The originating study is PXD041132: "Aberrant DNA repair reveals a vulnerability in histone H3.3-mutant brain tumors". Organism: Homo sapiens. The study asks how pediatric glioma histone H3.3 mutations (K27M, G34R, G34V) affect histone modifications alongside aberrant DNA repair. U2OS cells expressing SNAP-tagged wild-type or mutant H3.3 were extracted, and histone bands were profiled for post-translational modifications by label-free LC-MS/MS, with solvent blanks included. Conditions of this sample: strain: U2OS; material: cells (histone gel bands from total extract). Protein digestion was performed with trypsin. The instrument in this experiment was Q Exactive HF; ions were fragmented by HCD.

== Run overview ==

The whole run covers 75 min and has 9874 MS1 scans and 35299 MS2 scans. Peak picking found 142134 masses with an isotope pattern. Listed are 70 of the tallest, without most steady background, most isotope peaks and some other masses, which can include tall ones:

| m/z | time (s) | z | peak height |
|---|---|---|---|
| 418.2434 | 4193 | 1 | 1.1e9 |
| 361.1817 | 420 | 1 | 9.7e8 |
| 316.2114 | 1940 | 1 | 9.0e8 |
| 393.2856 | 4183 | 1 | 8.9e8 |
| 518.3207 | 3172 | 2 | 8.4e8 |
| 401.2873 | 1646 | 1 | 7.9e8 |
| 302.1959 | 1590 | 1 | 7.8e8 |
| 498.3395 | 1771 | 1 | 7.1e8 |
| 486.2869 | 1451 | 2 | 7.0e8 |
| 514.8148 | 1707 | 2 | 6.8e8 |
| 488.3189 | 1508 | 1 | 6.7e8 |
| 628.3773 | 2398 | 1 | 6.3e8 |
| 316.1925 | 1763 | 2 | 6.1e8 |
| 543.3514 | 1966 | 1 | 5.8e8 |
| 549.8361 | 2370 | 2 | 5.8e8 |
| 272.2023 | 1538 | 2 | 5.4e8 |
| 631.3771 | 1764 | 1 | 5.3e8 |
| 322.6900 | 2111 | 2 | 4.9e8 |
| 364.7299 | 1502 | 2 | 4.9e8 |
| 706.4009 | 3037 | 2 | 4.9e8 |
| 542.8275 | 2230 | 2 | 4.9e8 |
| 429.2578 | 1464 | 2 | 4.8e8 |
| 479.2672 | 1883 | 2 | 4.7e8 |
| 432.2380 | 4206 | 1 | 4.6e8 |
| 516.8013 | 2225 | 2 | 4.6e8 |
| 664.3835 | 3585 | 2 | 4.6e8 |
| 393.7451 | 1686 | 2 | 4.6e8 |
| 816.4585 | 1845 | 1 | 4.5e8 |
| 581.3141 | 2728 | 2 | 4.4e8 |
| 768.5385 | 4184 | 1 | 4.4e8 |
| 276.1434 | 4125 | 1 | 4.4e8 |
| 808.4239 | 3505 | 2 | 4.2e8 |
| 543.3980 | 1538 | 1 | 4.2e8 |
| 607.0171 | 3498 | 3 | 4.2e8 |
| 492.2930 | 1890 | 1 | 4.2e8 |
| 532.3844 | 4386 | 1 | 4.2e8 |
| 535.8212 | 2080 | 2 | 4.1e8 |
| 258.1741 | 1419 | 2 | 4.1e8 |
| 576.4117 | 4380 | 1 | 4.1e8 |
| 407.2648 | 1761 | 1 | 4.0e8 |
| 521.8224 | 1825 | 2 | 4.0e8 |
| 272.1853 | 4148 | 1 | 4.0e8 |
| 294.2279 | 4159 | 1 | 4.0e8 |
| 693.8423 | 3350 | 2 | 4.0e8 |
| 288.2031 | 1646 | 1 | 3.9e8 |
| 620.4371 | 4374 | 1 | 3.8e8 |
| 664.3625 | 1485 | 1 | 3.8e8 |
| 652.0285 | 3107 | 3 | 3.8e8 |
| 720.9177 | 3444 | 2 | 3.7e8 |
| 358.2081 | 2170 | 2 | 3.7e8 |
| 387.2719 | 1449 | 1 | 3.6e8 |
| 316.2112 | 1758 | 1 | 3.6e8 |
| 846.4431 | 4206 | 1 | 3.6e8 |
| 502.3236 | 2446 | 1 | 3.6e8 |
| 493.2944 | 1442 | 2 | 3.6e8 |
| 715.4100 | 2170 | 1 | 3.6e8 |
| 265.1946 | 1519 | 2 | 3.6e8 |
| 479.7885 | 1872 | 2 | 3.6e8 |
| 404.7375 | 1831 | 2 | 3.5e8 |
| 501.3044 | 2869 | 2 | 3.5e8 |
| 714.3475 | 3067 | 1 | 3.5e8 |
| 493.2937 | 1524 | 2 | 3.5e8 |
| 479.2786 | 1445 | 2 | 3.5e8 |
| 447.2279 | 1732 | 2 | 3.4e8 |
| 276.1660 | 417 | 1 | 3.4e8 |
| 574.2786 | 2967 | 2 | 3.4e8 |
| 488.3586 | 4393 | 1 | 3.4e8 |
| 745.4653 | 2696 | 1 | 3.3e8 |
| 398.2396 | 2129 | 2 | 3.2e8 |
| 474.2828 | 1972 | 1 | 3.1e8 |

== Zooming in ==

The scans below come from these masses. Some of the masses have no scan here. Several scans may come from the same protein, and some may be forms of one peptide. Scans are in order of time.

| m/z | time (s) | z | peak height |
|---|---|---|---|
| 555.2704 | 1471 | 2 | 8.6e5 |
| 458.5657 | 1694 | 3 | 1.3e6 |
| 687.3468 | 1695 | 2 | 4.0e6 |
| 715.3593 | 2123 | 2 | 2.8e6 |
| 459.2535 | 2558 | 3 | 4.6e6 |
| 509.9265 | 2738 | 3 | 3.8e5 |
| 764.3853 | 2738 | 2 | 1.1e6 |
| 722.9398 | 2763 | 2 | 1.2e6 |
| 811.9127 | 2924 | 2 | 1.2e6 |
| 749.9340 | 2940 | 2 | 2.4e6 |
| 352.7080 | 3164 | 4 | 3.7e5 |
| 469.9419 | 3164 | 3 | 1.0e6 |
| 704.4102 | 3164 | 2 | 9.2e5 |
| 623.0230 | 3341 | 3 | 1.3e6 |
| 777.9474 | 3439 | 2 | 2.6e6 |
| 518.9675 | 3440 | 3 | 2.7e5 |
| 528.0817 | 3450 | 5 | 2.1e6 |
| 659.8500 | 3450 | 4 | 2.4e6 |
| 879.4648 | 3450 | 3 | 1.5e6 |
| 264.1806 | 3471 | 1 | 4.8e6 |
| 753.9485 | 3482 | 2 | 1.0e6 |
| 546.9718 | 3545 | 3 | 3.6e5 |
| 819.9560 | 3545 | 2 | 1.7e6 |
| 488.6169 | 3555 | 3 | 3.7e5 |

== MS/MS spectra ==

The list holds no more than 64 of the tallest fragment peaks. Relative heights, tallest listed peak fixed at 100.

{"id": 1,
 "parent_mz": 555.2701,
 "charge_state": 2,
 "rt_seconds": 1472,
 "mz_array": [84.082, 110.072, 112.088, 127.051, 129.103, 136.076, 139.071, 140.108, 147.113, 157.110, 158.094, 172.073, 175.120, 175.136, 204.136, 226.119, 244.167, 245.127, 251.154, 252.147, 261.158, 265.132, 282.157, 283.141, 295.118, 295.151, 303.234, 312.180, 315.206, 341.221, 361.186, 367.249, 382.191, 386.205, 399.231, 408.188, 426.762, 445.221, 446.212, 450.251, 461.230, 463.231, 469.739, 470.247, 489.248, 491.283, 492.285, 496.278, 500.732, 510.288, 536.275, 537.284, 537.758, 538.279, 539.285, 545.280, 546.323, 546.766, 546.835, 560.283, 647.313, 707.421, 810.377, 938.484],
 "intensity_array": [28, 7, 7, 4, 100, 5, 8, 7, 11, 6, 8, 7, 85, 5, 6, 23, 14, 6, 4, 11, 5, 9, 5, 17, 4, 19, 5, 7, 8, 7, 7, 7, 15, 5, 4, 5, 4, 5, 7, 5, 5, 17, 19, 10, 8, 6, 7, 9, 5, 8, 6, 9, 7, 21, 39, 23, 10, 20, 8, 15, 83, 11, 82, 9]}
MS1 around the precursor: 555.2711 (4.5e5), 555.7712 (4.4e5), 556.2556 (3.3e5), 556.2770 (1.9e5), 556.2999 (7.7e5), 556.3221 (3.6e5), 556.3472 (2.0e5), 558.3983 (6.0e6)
Rank 1: GNKYSAQGER, very strong
From: Eukaryotic translation elongation factor 1 epsilon-1 (EEF1E1, O43324)
Assigned peaks: 84.082 immonium K-NH3, 112.088 immonium R-NH3, 136.076 immonium Y, 157.110 y1-H2O+, 158.094 y1-NH3+, 172.073 b2+, 175.120 y1+, 282.157 b3-H2O+, 283.141 b3-NH3+, 361.186 y3+, 445.221 b4-H2O+, 446.212 b4-NH3+, 461.230 y8-NH3++, 463.231 b4+, 469.739 y8++, 489.248 y4+, 546.766 precursor-NH3++, 560.283 y5+, 647.313 y6+, 810.377 y7+, 938.484 y8+

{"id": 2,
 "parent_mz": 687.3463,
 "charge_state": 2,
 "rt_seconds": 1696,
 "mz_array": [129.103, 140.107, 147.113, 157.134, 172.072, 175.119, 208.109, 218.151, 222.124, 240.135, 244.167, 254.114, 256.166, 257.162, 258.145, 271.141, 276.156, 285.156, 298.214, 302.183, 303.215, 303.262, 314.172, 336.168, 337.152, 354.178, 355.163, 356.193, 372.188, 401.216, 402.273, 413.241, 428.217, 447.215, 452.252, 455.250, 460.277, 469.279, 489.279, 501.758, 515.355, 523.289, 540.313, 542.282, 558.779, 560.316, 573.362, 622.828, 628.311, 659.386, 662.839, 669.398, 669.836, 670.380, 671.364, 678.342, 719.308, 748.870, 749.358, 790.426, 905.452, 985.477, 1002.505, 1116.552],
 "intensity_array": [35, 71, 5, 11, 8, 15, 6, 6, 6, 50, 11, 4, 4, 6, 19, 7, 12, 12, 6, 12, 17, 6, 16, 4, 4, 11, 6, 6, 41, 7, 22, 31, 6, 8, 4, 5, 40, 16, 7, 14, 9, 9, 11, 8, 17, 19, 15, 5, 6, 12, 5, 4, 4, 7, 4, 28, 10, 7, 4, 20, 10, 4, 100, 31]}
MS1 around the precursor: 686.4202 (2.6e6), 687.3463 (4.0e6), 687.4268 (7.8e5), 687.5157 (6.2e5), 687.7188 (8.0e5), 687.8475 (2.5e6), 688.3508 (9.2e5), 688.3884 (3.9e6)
Rank 1: EKNPDMVAGEKR, very strong
From: Eukaryotic translation initiation factor 2 subunit 2 (EIF2S2, P20042)
Assigned peaks: 175.119 y1+, 240.135 b2-H2O+, 258.145 b2+, 303.215 y2+, 354.178 b3-H2O+, 355.163 b3-NH3+, 372.188 b3+, 489.279 y4+, 501.758 y9++, 558.779 y10++, 560.316 y5+, 622.828 y11++, 659.386 y6+, 678.342 precursor-H2O++, 790.426 y7+, 905.452 y8+, 985.477 y9-NH3+, 1002.505 y9+, 1116.552 y10+

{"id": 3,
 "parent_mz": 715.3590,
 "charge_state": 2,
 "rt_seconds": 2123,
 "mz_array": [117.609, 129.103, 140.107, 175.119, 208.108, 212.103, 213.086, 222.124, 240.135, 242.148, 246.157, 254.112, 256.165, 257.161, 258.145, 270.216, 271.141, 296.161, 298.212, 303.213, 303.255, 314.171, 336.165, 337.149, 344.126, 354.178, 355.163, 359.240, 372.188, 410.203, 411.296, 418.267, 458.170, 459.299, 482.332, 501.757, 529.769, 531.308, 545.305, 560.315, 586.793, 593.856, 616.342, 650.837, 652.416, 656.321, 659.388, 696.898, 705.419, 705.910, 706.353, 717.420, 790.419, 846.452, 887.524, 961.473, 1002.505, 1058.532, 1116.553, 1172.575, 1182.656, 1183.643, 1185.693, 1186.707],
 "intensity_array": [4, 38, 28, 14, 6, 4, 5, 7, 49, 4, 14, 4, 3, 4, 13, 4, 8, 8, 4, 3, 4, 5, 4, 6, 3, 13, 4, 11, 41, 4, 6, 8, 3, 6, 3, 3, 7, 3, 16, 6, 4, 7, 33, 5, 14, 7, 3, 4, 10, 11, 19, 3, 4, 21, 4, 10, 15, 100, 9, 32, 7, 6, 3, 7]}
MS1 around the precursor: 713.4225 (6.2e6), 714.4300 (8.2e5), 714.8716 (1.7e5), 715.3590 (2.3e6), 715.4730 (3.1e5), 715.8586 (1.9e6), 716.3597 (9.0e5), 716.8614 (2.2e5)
Relative to scan 2, this peptide measures about 56.03 Da heavier. Shared peaks include scan 2's b2+, b3+ and y1+. Shifted by that mass: that scan's y2+ to 359.240, y4+ to 545.305, y5+ to 616.342, y7+ to 846.452, y8+ to 961.473.
Rank 1: EKNPDMVAGEK[+56.0262]R, strong
From: Eukaryotic translation initiation factor 2 subunit 2 (EIF2S2, P20042)
Assigned peaks: 175.119 y1+, 212.103 int. NP, 213.086 int. PD, 240.135 b2-H2O+, 258.145 b2+, 296.161 int. EK[+56.0262]-H2O, 314.171 int. EK[+56.0262], 344.126 int. PDM, 354.178 b3-H2O+, 355.163 b3-NH3+, 359.240 y2+, 372.188 b3+, 458.170 int. NPDM, 529.769 y9++, 545.305 y4+, 586.793 y10++, 616.342 y5+, 650.837 y11++, 706.353 precursor-H2O++, 846.452 y7+, 961.473 y8+, 1058.532 y9+, 1172.575 y10+

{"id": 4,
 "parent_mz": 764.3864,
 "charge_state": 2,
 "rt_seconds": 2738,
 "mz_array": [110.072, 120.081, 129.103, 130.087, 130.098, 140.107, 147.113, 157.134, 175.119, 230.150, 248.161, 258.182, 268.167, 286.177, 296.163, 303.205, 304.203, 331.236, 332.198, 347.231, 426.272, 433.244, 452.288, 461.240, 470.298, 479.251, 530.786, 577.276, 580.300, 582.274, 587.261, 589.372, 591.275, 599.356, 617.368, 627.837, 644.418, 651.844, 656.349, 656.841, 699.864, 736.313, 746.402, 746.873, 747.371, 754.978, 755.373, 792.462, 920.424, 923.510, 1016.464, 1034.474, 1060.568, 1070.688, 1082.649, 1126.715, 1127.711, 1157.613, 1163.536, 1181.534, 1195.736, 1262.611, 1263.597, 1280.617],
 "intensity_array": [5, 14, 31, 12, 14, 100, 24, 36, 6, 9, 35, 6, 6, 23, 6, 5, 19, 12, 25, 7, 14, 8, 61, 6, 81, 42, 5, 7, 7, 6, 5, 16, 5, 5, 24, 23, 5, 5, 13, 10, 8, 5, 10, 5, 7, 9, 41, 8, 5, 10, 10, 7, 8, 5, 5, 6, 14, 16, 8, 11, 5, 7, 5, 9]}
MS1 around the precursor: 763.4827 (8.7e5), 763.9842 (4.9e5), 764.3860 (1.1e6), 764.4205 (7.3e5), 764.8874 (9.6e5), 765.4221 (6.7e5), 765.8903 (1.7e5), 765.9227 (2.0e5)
Rank 1: ESGPPHMK[+56.0262]NFVTK, strong
From: Double-stranded RNA-binding protein Staufen homolog 1 (STAU1, O95793)
Assigned peaks: 110.072 immonium H, 120.081 immonium F, 129.103 y1-H2O+, 130.087 y1-NH3+, 147.113 y1+, 230.150 y2-H2O+, 248.161 y2+, 347.231 y3+, 530.786 y8++, 582.274 b10-H2O++, 587.261 b6-H2O+, 591.275 b10++, 627.837 y10++, 656.349 y11++, 699.864 y12++, 736.313 b7+, 755.373 precursor-H2O++, 792.462 y6+, 920.424 b8+, 923.510 y7+, 1016.464 b9-H2O+, 1034.474 b9+, 1060.568 y8+, 1157.613 y9+, 1163.536 b10-H2O+, 1181.534 b10+, 1262.611 b11-H2O+, 1263.597 b11-NH3+, 1280.617 b11+

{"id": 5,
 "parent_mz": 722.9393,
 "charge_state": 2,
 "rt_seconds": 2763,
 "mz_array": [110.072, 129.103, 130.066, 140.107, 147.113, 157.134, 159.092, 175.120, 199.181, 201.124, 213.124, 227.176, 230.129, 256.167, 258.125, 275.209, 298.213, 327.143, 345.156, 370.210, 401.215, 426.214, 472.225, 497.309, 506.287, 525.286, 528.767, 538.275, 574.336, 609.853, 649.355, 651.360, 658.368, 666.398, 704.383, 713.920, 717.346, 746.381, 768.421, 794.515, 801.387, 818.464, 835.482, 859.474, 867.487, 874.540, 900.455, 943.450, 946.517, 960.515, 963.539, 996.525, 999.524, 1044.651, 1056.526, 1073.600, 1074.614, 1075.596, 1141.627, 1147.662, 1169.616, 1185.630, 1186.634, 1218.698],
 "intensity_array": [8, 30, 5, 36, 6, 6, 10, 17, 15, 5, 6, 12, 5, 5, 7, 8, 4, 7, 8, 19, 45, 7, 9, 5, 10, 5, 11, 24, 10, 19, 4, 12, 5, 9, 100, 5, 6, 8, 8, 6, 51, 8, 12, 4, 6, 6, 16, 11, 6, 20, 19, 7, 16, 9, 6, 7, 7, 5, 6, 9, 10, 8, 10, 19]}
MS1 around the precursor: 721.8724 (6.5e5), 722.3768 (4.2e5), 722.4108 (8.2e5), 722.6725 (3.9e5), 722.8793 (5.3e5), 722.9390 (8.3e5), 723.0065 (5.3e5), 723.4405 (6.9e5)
Rank 1: ILAK[+56.0262]QK[+56.0262]IHPER, strong
From: N-lysine methyltransferase SMYD2 (SMYD2, Q9NRG4)
Assigned peaks: 110.072 immonium H, 175.120 y1+, 199.181 a2+, 227.176 b2+, 298.213 b3+, 401.215 y3+, 497.309 int. K[+56.0262]QK[+56.0262], 538.275 y4+, 574.336 y8++, 609.853 y9++, 651.360 y5+, 666.398 y10++, 794.515 b6+, 835.482 y6+, 946.517 y7-NH3+, 963.539 y7+, 1044.651 b8+, 1147.662 y8+, 1218.698 y9+

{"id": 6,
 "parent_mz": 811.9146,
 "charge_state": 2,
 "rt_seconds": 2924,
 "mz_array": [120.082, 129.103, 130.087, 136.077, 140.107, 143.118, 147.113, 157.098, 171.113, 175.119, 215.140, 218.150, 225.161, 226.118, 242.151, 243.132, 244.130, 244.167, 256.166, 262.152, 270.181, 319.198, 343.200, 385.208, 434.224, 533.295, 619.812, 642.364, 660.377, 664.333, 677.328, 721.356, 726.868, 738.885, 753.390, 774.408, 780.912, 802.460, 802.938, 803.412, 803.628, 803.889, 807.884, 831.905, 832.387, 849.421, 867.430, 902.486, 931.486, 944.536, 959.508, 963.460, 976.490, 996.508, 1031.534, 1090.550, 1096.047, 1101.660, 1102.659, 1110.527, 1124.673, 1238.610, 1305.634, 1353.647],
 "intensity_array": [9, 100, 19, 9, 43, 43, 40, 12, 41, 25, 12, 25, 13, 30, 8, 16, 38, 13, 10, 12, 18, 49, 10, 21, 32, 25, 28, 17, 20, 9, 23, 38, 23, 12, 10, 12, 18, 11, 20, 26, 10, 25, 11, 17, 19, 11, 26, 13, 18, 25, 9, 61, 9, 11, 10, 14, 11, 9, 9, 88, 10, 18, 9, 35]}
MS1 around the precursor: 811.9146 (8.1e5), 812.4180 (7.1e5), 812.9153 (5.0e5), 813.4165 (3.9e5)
Rank 1: GLVDKFNQGMVDTAK, very strong
From: Protein disulfide isomerase CRELD2 (CRELD2, Q6UXH1)
Assigned peaks: 120.082 immonium F, 129.103 y1-H2O+, 130.087 y1-NH3+, 143.118 a2+, 147.113 y1+, 171.113 b2+, 218.150 y2+, 244.130 int. DK, 270.181 b3+, 319.198 y3+, 343.200 int. VDK, 385.208 b4+, 434.224 y4+, 533.295 y5+, 619.812 y11++, 642.364 b6-H2O+, 660.377 b6+, 664.333 y6+, 677.328 y12++, 721.356 y7+, 726.868 y13++, 774.408 b7+, 803.412 precursor-NH3++, 832.387 y8-NH3+, 849.421 y8+, 902.486 b8+, 959.508 b9+, 963.460 y9+, 1090.550 b10+, 1110.527 y10+, 1238.610 y11+, 1353.647 y12+

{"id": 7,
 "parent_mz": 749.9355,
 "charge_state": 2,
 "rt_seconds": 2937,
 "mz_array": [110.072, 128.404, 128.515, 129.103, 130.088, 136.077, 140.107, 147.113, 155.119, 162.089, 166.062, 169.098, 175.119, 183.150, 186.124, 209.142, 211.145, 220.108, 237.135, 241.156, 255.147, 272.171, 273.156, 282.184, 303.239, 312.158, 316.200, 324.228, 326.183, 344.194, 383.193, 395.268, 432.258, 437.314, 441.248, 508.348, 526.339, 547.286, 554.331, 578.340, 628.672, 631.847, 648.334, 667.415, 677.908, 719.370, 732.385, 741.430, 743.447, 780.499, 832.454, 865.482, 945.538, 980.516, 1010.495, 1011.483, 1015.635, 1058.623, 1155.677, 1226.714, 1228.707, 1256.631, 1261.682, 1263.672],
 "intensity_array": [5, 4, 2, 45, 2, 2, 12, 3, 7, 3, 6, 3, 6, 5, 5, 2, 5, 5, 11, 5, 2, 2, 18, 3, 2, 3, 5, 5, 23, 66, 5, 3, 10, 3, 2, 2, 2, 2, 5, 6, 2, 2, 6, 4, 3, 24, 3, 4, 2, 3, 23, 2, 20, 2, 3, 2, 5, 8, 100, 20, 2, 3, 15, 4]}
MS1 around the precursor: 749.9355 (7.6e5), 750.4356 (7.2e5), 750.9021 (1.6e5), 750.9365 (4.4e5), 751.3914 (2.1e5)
Rank 1: SGKAPILIATDVASR, very strong
From: Probable ATP-dependent RNA helicase DDX17 (DDX17, Q92841)
Assigned peaks: 169.098 int. AP, 175.119 y1+, 183.150 int. PI-CO, 186.124 int. GK, 211.145 int. PI, 255.147 b3-H2O+, 273.156 b3+, 282.184 int. API, 316.200 a4+, 324.228 int. PIL, 326.183 b4-H2O+, 344.194 b4+, 395.268 int. APIL, 432.258 y4+, 437.314 int. PILI, 441.248 b5+, 508.348 int. PILIA, 526.339 a6+, 547.286 y5+, 554.331 b6+, 578.340 y11++, 648.334 y6+, 667.415 b7+, 677.908 y13++, 719.370 y7+, 780.499 b8+, 832.454 y8+, 945.538 y9+, 1058.623 y10+, 1155.677 y11+, 1226.714 y12+

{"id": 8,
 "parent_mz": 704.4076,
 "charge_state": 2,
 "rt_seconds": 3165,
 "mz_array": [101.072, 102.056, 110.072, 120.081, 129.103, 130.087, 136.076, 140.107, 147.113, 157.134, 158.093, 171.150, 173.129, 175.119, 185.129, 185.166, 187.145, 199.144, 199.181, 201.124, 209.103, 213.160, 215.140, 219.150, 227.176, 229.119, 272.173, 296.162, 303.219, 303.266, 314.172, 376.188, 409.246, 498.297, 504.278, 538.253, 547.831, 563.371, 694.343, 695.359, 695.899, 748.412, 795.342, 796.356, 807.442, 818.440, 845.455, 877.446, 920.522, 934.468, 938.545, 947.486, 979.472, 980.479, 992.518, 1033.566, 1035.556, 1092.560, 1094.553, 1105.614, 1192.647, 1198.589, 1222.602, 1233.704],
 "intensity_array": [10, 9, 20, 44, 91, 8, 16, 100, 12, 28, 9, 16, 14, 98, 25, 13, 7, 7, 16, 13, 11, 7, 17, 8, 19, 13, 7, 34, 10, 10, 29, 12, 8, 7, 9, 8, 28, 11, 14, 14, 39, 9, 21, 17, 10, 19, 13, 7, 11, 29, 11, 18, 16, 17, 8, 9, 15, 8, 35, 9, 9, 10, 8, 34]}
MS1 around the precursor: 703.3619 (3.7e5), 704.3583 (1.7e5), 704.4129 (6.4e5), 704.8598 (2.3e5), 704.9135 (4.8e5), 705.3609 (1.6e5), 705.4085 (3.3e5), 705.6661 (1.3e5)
Rank 1: VVDRFVEFLKR, very strong
From: Importin subunit alpha-7 (KPNA6, O60684)
Assigned peaks: 102.056 immonium E, 120.081 immonium F, 158.093 y1-NH3+, 171.150 a2+, 175.119 y1+, 199.144 b2+, 296.162 b3-H2O+, 303.219 y2+, 314.172 b3+, 376.188 int. FVE, 547.831 y8++, 563.371 y4+, 695.899 precursor-NH3++, 845.455 b7+, 920.522 y7-H2O+, 938.545 y7+, 992.518 b8+, 1105.614 b9+, 1192.647 y9-NH3+, 1233.704 b10+

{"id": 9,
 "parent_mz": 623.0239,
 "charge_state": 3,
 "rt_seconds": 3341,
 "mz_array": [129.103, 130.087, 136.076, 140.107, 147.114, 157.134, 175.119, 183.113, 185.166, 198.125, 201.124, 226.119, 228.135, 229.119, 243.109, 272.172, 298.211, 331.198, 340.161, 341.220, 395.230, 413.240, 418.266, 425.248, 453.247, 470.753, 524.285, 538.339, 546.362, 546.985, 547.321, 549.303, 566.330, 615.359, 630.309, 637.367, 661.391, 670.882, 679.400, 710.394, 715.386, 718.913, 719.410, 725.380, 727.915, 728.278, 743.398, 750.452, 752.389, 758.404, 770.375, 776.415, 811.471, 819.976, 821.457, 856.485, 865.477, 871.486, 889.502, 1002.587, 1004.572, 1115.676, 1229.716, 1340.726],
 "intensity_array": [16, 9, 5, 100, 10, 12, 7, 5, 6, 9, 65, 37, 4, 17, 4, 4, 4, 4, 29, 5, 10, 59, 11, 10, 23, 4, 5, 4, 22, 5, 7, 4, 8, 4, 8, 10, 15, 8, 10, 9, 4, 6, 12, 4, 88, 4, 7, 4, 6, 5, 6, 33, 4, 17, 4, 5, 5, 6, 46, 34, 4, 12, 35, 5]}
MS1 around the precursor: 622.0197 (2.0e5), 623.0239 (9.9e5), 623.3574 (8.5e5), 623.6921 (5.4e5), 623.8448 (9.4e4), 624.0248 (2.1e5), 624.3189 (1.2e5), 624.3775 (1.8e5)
Rank 1: DLK[+56.0262]PQNLLIDDKGTIK, strong
From: Cyclin-dependent kinase 1 (CDK1, P06493)
Assigned peaks: 129.103 y1-H2O+, 130.087 y1-NH3+, 147.114 y1+, 198.125 int. PQ-CO, 201.124 a2+, 226.119 int. PQ, 228.135 int. NL, 229.119 b2+, 243.109 int. QN, 298.211 int. LK[+56.0262], 331.198 y6++, 340.161 int. PQN, 341.220 int. NLL, 395.230 b3-H2O+, 413.240 b3+, 418.266 y4+, 453.247 int. PQNL, 524.285 int. K[+56.0262]PQN, 546.362 y5+, 546.985 y14+++, 547.321 y14+++ isotope, 566.330 int. PQNLL, 615.359 y11++, 661.391 y6+, 670.882 y12-NH3++, 718.913 y13-H2O++, 719.410 y13-NH3++, 727.915 y13++, 752.389 b6+, 758.404 y7-H2O+, 776.415 y7+, 811.471 y14-NH3++, 819.976 y14++, 865.477 b7+, 871.486 y8-H2O+, 889.502 y8+, 1002.587 y9+, 1115.676 y10+, 1229.716 y11+

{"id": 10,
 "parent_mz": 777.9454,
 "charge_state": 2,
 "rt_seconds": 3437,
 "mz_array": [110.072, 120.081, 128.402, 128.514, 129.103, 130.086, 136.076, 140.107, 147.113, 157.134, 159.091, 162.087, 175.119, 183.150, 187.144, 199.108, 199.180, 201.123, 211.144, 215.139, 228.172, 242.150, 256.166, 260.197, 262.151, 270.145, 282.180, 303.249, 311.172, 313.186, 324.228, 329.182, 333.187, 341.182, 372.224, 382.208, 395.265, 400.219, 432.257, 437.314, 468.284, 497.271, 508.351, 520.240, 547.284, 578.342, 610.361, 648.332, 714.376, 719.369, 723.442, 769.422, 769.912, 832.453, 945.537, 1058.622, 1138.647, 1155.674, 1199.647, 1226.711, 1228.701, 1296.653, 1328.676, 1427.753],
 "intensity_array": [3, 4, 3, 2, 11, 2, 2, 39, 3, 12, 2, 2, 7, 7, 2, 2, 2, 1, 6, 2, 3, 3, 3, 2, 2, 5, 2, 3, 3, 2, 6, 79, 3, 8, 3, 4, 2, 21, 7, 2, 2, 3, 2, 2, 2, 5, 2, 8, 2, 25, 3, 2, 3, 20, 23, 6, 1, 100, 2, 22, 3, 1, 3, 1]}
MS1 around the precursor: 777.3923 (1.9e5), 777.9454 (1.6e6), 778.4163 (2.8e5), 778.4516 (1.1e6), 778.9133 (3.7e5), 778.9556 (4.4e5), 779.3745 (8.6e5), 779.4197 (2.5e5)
Against scan 7, this peptide measures about 56.02 Da heavier. Shared peaks include that scan's y6+, y7+, y8+, y9+, y10+, y11+, y11++ and y12+. Moved by the same mass: scan 7's b3+ to 329.182, b4+ to 400.219, b5+ to 497.271, b6+ to 610.361, b7+ to 723.442.
Rank 1: SGK[+56.0262]APILIATDVASR, strong
From: Probable ATP-dependent RNA helicase DDX17 (DDX17, Q92841)
Assigned peaks: 175.119 y1+, 183.150 int. PI-CO, 211.144 int. PI, 228.172 int. K[+56.0262]A-CO, 242.150 int. GK[+56.0262], 256.166 int. K[+56.0262]A, 262.151 y2+, 282.180 int. API, 311.172 b3-H2O+, 313.186 int. GK[+56.0262]A, 324.228 int. PIL, 329.182 b3+, 333.187 y3+, 372.224 a4+, 382.208 b4-H2O+, 395.265 int. APIL, 400.219 b4+, 432.257 y4+, 437.314 int. PILI, 497.271 b5+, 508.351 int. PILIA, 547.284 y5+, 578.342 y11++, 610.361 b6+, 648.332 y6+, 719.369 y7+, 723.442 b7+, 832.453 y8+, 945.537 y9+, 1058.622 y10+, 1138.647 y11-NH3+, 1155.674 y11+, 1226.711 y12+

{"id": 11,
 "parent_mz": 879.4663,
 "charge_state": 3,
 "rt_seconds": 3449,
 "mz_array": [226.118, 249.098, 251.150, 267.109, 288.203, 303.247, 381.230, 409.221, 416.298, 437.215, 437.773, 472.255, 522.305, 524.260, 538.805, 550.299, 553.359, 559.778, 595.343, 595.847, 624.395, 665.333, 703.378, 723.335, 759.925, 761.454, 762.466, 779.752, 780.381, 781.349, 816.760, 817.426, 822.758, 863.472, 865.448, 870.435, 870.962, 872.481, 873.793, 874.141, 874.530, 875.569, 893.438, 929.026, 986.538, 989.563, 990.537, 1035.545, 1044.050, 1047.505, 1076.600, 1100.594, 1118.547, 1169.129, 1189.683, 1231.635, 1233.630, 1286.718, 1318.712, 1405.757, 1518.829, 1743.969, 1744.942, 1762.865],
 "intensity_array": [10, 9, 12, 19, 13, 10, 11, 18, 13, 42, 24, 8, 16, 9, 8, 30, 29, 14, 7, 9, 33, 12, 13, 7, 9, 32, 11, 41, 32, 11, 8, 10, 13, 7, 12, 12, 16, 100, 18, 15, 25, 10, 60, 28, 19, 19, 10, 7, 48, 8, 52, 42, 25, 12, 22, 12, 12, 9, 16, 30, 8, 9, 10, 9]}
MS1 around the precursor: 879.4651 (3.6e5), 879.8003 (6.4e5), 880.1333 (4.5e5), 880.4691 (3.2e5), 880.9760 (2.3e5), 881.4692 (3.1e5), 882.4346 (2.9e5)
Rank 1: AVEHLDDLPGALSELSDLHAHKLR, very strong
From: Hemoglobin subunit alpha (HBA, P01966, Bos taurus) (or a close relative), a common contaminant
Assigned peaks: 226.118 int. PGA, 249.098 int. EH-H2O, 251.150 int. HL, 267.109 int. EH, 288.203 y2+, 381.230 y6++, 409.221 a4+, 416.298 y3+, 437.215 b4+, 437.773 y7++, 522.305 a5+, 524.260 b10++, 538.805 y9++, 550.299 b5+, 553.359 y4+, 559.778 b11++, 595.343 y10++, 595.847 y10++ isotope, 624.395 y5+, 665.333 b6+, 703.378 y12++, 759.925 y13++, 761.454 y6+, 779.752 y21+++, 863.472 y16-H2O++, 865.448 a8+, 872.481 y16++, 873.793 precursor-NH3+++, 874.530 y7+, 893.438 b8+, 929.026 y17++, 986.538 y18++, 989.563 y8+, 1035.545 y19-NH3++, 1044.050 y19++, 1047.505 b10+, 1076.600 y9+, 1100.594 y20++, 1118.547 b11+, 1169.129 y21++, 1189.683 y10+, 1231.635 b12+, 1233.630 y22++, 1318.712 y11+, 1405.757 y12+, 1518.829 y13+, 1743.969 y16+, 1762.865 b17+

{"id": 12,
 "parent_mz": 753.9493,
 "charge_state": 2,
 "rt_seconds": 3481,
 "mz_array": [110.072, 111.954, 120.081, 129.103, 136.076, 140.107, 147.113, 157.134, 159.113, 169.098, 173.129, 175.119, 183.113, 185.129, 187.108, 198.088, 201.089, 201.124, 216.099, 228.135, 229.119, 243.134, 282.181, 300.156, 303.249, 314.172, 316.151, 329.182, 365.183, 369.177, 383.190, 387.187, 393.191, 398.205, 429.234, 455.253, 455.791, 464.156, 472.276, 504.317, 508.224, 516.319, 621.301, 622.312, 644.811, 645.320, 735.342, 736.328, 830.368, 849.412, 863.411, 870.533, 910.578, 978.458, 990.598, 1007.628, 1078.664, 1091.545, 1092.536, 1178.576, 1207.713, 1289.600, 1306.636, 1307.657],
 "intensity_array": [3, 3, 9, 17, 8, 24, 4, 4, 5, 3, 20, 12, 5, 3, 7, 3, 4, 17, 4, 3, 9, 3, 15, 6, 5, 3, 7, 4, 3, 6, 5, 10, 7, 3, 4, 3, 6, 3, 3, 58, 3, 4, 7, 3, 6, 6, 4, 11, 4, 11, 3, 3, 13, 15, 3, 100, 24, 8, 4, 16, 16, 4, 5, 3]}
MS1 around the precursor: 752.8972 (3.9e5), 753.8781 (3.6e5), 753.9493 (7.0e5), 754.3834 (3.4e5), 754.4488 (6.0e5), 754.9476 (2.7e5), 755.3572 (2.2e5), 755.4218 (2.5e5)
Rank 1: LSVEAPPK[+56.0262]ILVER, strong
From: IST1 homolog (IST1, P53990)
Assigned peaks: 159.113 int. SV-CO, 169.098 int. AP, 173.129 a2+, 175.119 y1+, 183.113 b2-H2O+, 187.108 int. SV, 201.089 int. EA, 201.124 b2+, 229.119 int. VE, 282.181 b3-H2O+, 300.156 int. VEA, 316.151 int. SVE, 387.187 int. SVEA, 429.234 b4+, 455.791 y7++, 504.317 y8++, 516.319 y4+, 910.578 y7+, 990.598 y8-NH3+, 1007.628 y8+, 1078.664 y9+, 1207.713 y10+

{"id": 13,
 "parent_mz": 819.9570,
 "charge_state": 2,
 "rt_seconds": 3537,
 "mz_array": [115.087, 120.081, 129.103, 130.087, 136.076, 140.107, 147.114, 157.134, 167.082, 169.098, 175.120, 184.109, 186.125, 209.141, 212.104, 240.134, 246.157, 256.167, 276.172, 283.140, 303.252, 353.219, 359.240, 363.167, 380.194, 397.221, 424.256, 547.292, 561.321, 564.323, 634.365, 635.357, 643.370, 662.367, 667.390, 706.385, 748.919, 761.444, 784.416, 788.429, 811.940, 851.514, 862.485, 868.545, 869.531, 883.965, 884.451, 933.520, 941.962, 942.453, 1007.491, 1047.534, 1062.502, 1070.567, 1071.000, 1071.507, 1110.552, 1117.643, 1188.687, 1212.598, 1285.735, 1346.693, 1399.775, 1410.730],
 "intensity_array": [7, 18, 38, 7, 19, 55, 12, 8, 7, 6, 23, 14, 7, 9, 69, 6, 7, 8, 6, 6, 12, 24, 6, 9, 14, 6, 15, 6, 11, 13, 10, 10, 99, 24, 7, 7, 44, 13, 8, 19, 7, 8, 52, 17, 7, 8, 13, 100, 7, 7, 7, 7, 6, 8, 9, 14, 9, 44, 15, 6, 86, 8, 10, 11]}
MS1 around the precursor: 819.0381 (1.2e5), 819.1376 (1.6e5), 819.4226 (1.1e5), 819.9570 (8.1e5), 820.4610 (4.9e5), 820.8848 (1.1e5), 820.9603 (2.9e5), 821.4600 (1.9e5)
Rank 1: AAPNPAK[+56.0262]ATVTAMIAR, strong
From: Double-stranded RNA-binding protein Staufen homolog 1 (STAU1, O95793)
Assigned peaks: 115.087 a2+, 169.098 int. AP, 175.120 y1+, 184.109 int. PN-CO, 212.104 int. PN, 240.134 b3+, 246.157 y2+, 256.167 int. AK[+56.0262], 283.140 int. APN, 353.219 int. PAK[+56.0262], 359.240 y3+, 380.194 int. APNP, 424.256 int. PAK[+56.0262]A, 561.321 y5+, 634.365 y12-H2O++, 635.357 int. PNPAK[+56.0262]A, 643.370 y12++, 662.367 y6+, 706.385 b7+, 748.919 y14++, 862.485 y8+, 933.520 y9+, 1117.643 y10+, 1188.687 y11+, 1285.735 y12+, 1399.775 y13+

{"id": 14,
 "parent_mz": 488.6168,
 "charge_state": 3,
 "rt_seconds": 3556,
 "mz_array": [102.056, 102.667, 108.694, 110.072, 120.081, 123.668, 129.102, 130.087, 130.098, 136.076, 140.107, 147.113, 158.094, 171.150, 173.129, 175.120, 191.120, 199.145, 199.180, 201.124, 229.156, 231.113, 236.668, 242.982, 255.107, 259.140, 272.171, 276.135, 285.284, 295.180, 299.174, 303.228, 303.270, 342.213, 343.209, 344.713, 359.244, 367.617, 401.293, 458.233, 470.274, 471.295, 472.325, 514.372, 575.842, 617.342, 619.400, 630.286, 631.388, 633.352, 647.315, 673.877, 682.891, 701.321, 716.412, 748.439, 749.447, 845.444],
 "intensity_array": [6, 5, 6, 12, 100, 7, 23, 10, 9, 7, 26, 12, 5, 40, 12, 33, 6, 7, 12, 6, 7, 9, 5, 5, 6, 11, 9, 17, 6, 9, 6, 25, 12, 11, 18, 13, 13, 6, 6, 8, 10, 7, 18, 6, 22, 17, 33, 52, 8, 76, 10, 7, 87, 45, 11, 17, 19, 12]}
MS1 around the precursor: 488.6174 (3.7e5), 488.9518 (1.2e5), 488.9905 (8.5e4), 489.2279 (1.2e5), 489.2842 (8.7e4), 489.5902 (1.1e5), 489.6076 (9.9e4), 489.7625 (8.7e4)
Compared with scan 8, this peptide measures about 56.03 Da heavier. Shared peaks include that scan's b2+ and y1+. Shifted by that mass, divided by the ion's charge: that scan's y2+ to 359.244, y4+ to 619.400, y8++ to 575.842.
Rank 1: VVDRFVEFLK[+56.0262]R, strong
From: Importin subunit alpha-7 (KPNA6, O60684)
Assigned peaks: 102.056 immonium E, 120.081 immonium F, 158.094 y1-NH3+, 171.150 a2+, 175.120 y1+, 199.145 b2+, 236.668 y3++, 342.213 y2-NH3+, 359.244 y2+, 470.274 b4+, 472.325 y3+, 575.842 y8++, 617.342 b5+, 619.400 y4+, 633.352 y9++, 682.891 y10++, 716.412 b6+, 748.439 y5+

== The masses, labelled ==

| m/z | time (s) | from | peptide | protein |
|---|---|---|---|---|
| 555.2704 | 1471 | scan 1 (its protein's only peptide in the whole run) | GNKYSAQGER | EEF1E1 (rests on one peptide) |
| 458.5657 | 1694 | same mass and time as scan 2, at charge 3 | EKNPDMVAGEKR | EIF2S2 |
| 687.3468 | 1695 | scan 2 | EKNPDMVAGEKR | EIF2S2 |
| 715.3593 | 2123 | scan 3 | EKNPDMVAGEK[+56.0262]R | EIF2S2 |
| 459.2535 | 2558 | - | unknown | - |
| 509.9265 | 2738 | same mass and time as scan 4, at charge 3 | ESGPPHMK[+56.0262]NFVTK | STAU1 |
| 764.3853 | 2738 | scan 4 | ESGPPHMK[+56.0262]NFVTK | STAU1 |
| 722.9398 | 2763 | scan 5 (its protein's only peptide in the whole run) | ILAK[+56.0262]QK[+56.0262]IHPER | SMYD2 (rests on one peptide) |
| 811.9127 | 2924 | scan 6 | GLVDKFNQGMVDTAK | CRELD2 |
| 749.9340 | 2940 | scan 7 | SGKAPILIATDVASR | DDX17 |
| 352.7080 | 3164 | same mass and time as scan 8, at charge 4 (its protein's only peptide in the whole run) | VVDRFVEFLKR | KPNA6 (rests on one peptide) |
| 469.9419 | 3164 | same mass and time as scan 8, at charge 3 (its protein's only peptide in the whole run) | VVDRFVEFLKR | KPNA6 (rests on one peptide) |
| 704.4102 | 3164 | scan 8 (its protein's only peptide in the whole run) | VVDRFVEFLKR | KPNA6 (rests on one peptide) |
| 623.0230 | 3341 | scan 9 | DLK[+56.0262]PQNLLIDDKGTIK | CDK1 |
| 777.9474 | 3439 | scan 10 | SGK[+56.0262]APILIATDVASR | DDX17 |
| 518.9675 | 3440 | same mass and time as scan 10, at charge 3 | SGK[+56.0262]APILIATDVASR | DDX17 |
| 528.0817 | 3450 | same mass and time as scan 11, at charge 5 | AVEHLDDLPGALSELSDLHAHKLR | HBA of Bos taurus (or a close relative), a contaminant |
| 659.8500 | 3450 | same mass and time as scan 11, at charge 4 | AVEHLDDLPGALSELSDLHAHKLR | HBA of Bos taurus (or a close relative), a contaminant |
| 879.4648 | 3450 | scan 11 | AVEHLDDLPGALSELSDLHAHKLR | HBA of Bos taurus (or a close relative), a contaminant |
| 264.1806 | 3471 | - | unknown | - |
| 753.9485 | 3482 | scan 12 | LSVEAPPK[+56.0262]ILVER | IST1 |
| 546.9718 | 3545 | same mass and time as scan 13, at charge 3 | AAPNPAK[+56.0262]ATVTAMIAR | STAU1 |
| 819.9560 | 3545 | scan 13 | AAPNPAK[+56.0262]ATVTAMIAR | STAU1 |
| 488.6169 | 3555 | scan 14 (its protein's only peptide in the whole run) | VVDRFVEFLK[+56.0262]R | KPNA6 (rests on one peptide) |

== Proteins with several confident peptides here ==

- Scans 4 and 13: 2 peptides of Double-stranded RNA-binding protein Staufen homolog 1 (STAU1, O95793). These scans cover residues 207-219 and 442-457 of its 577 residues.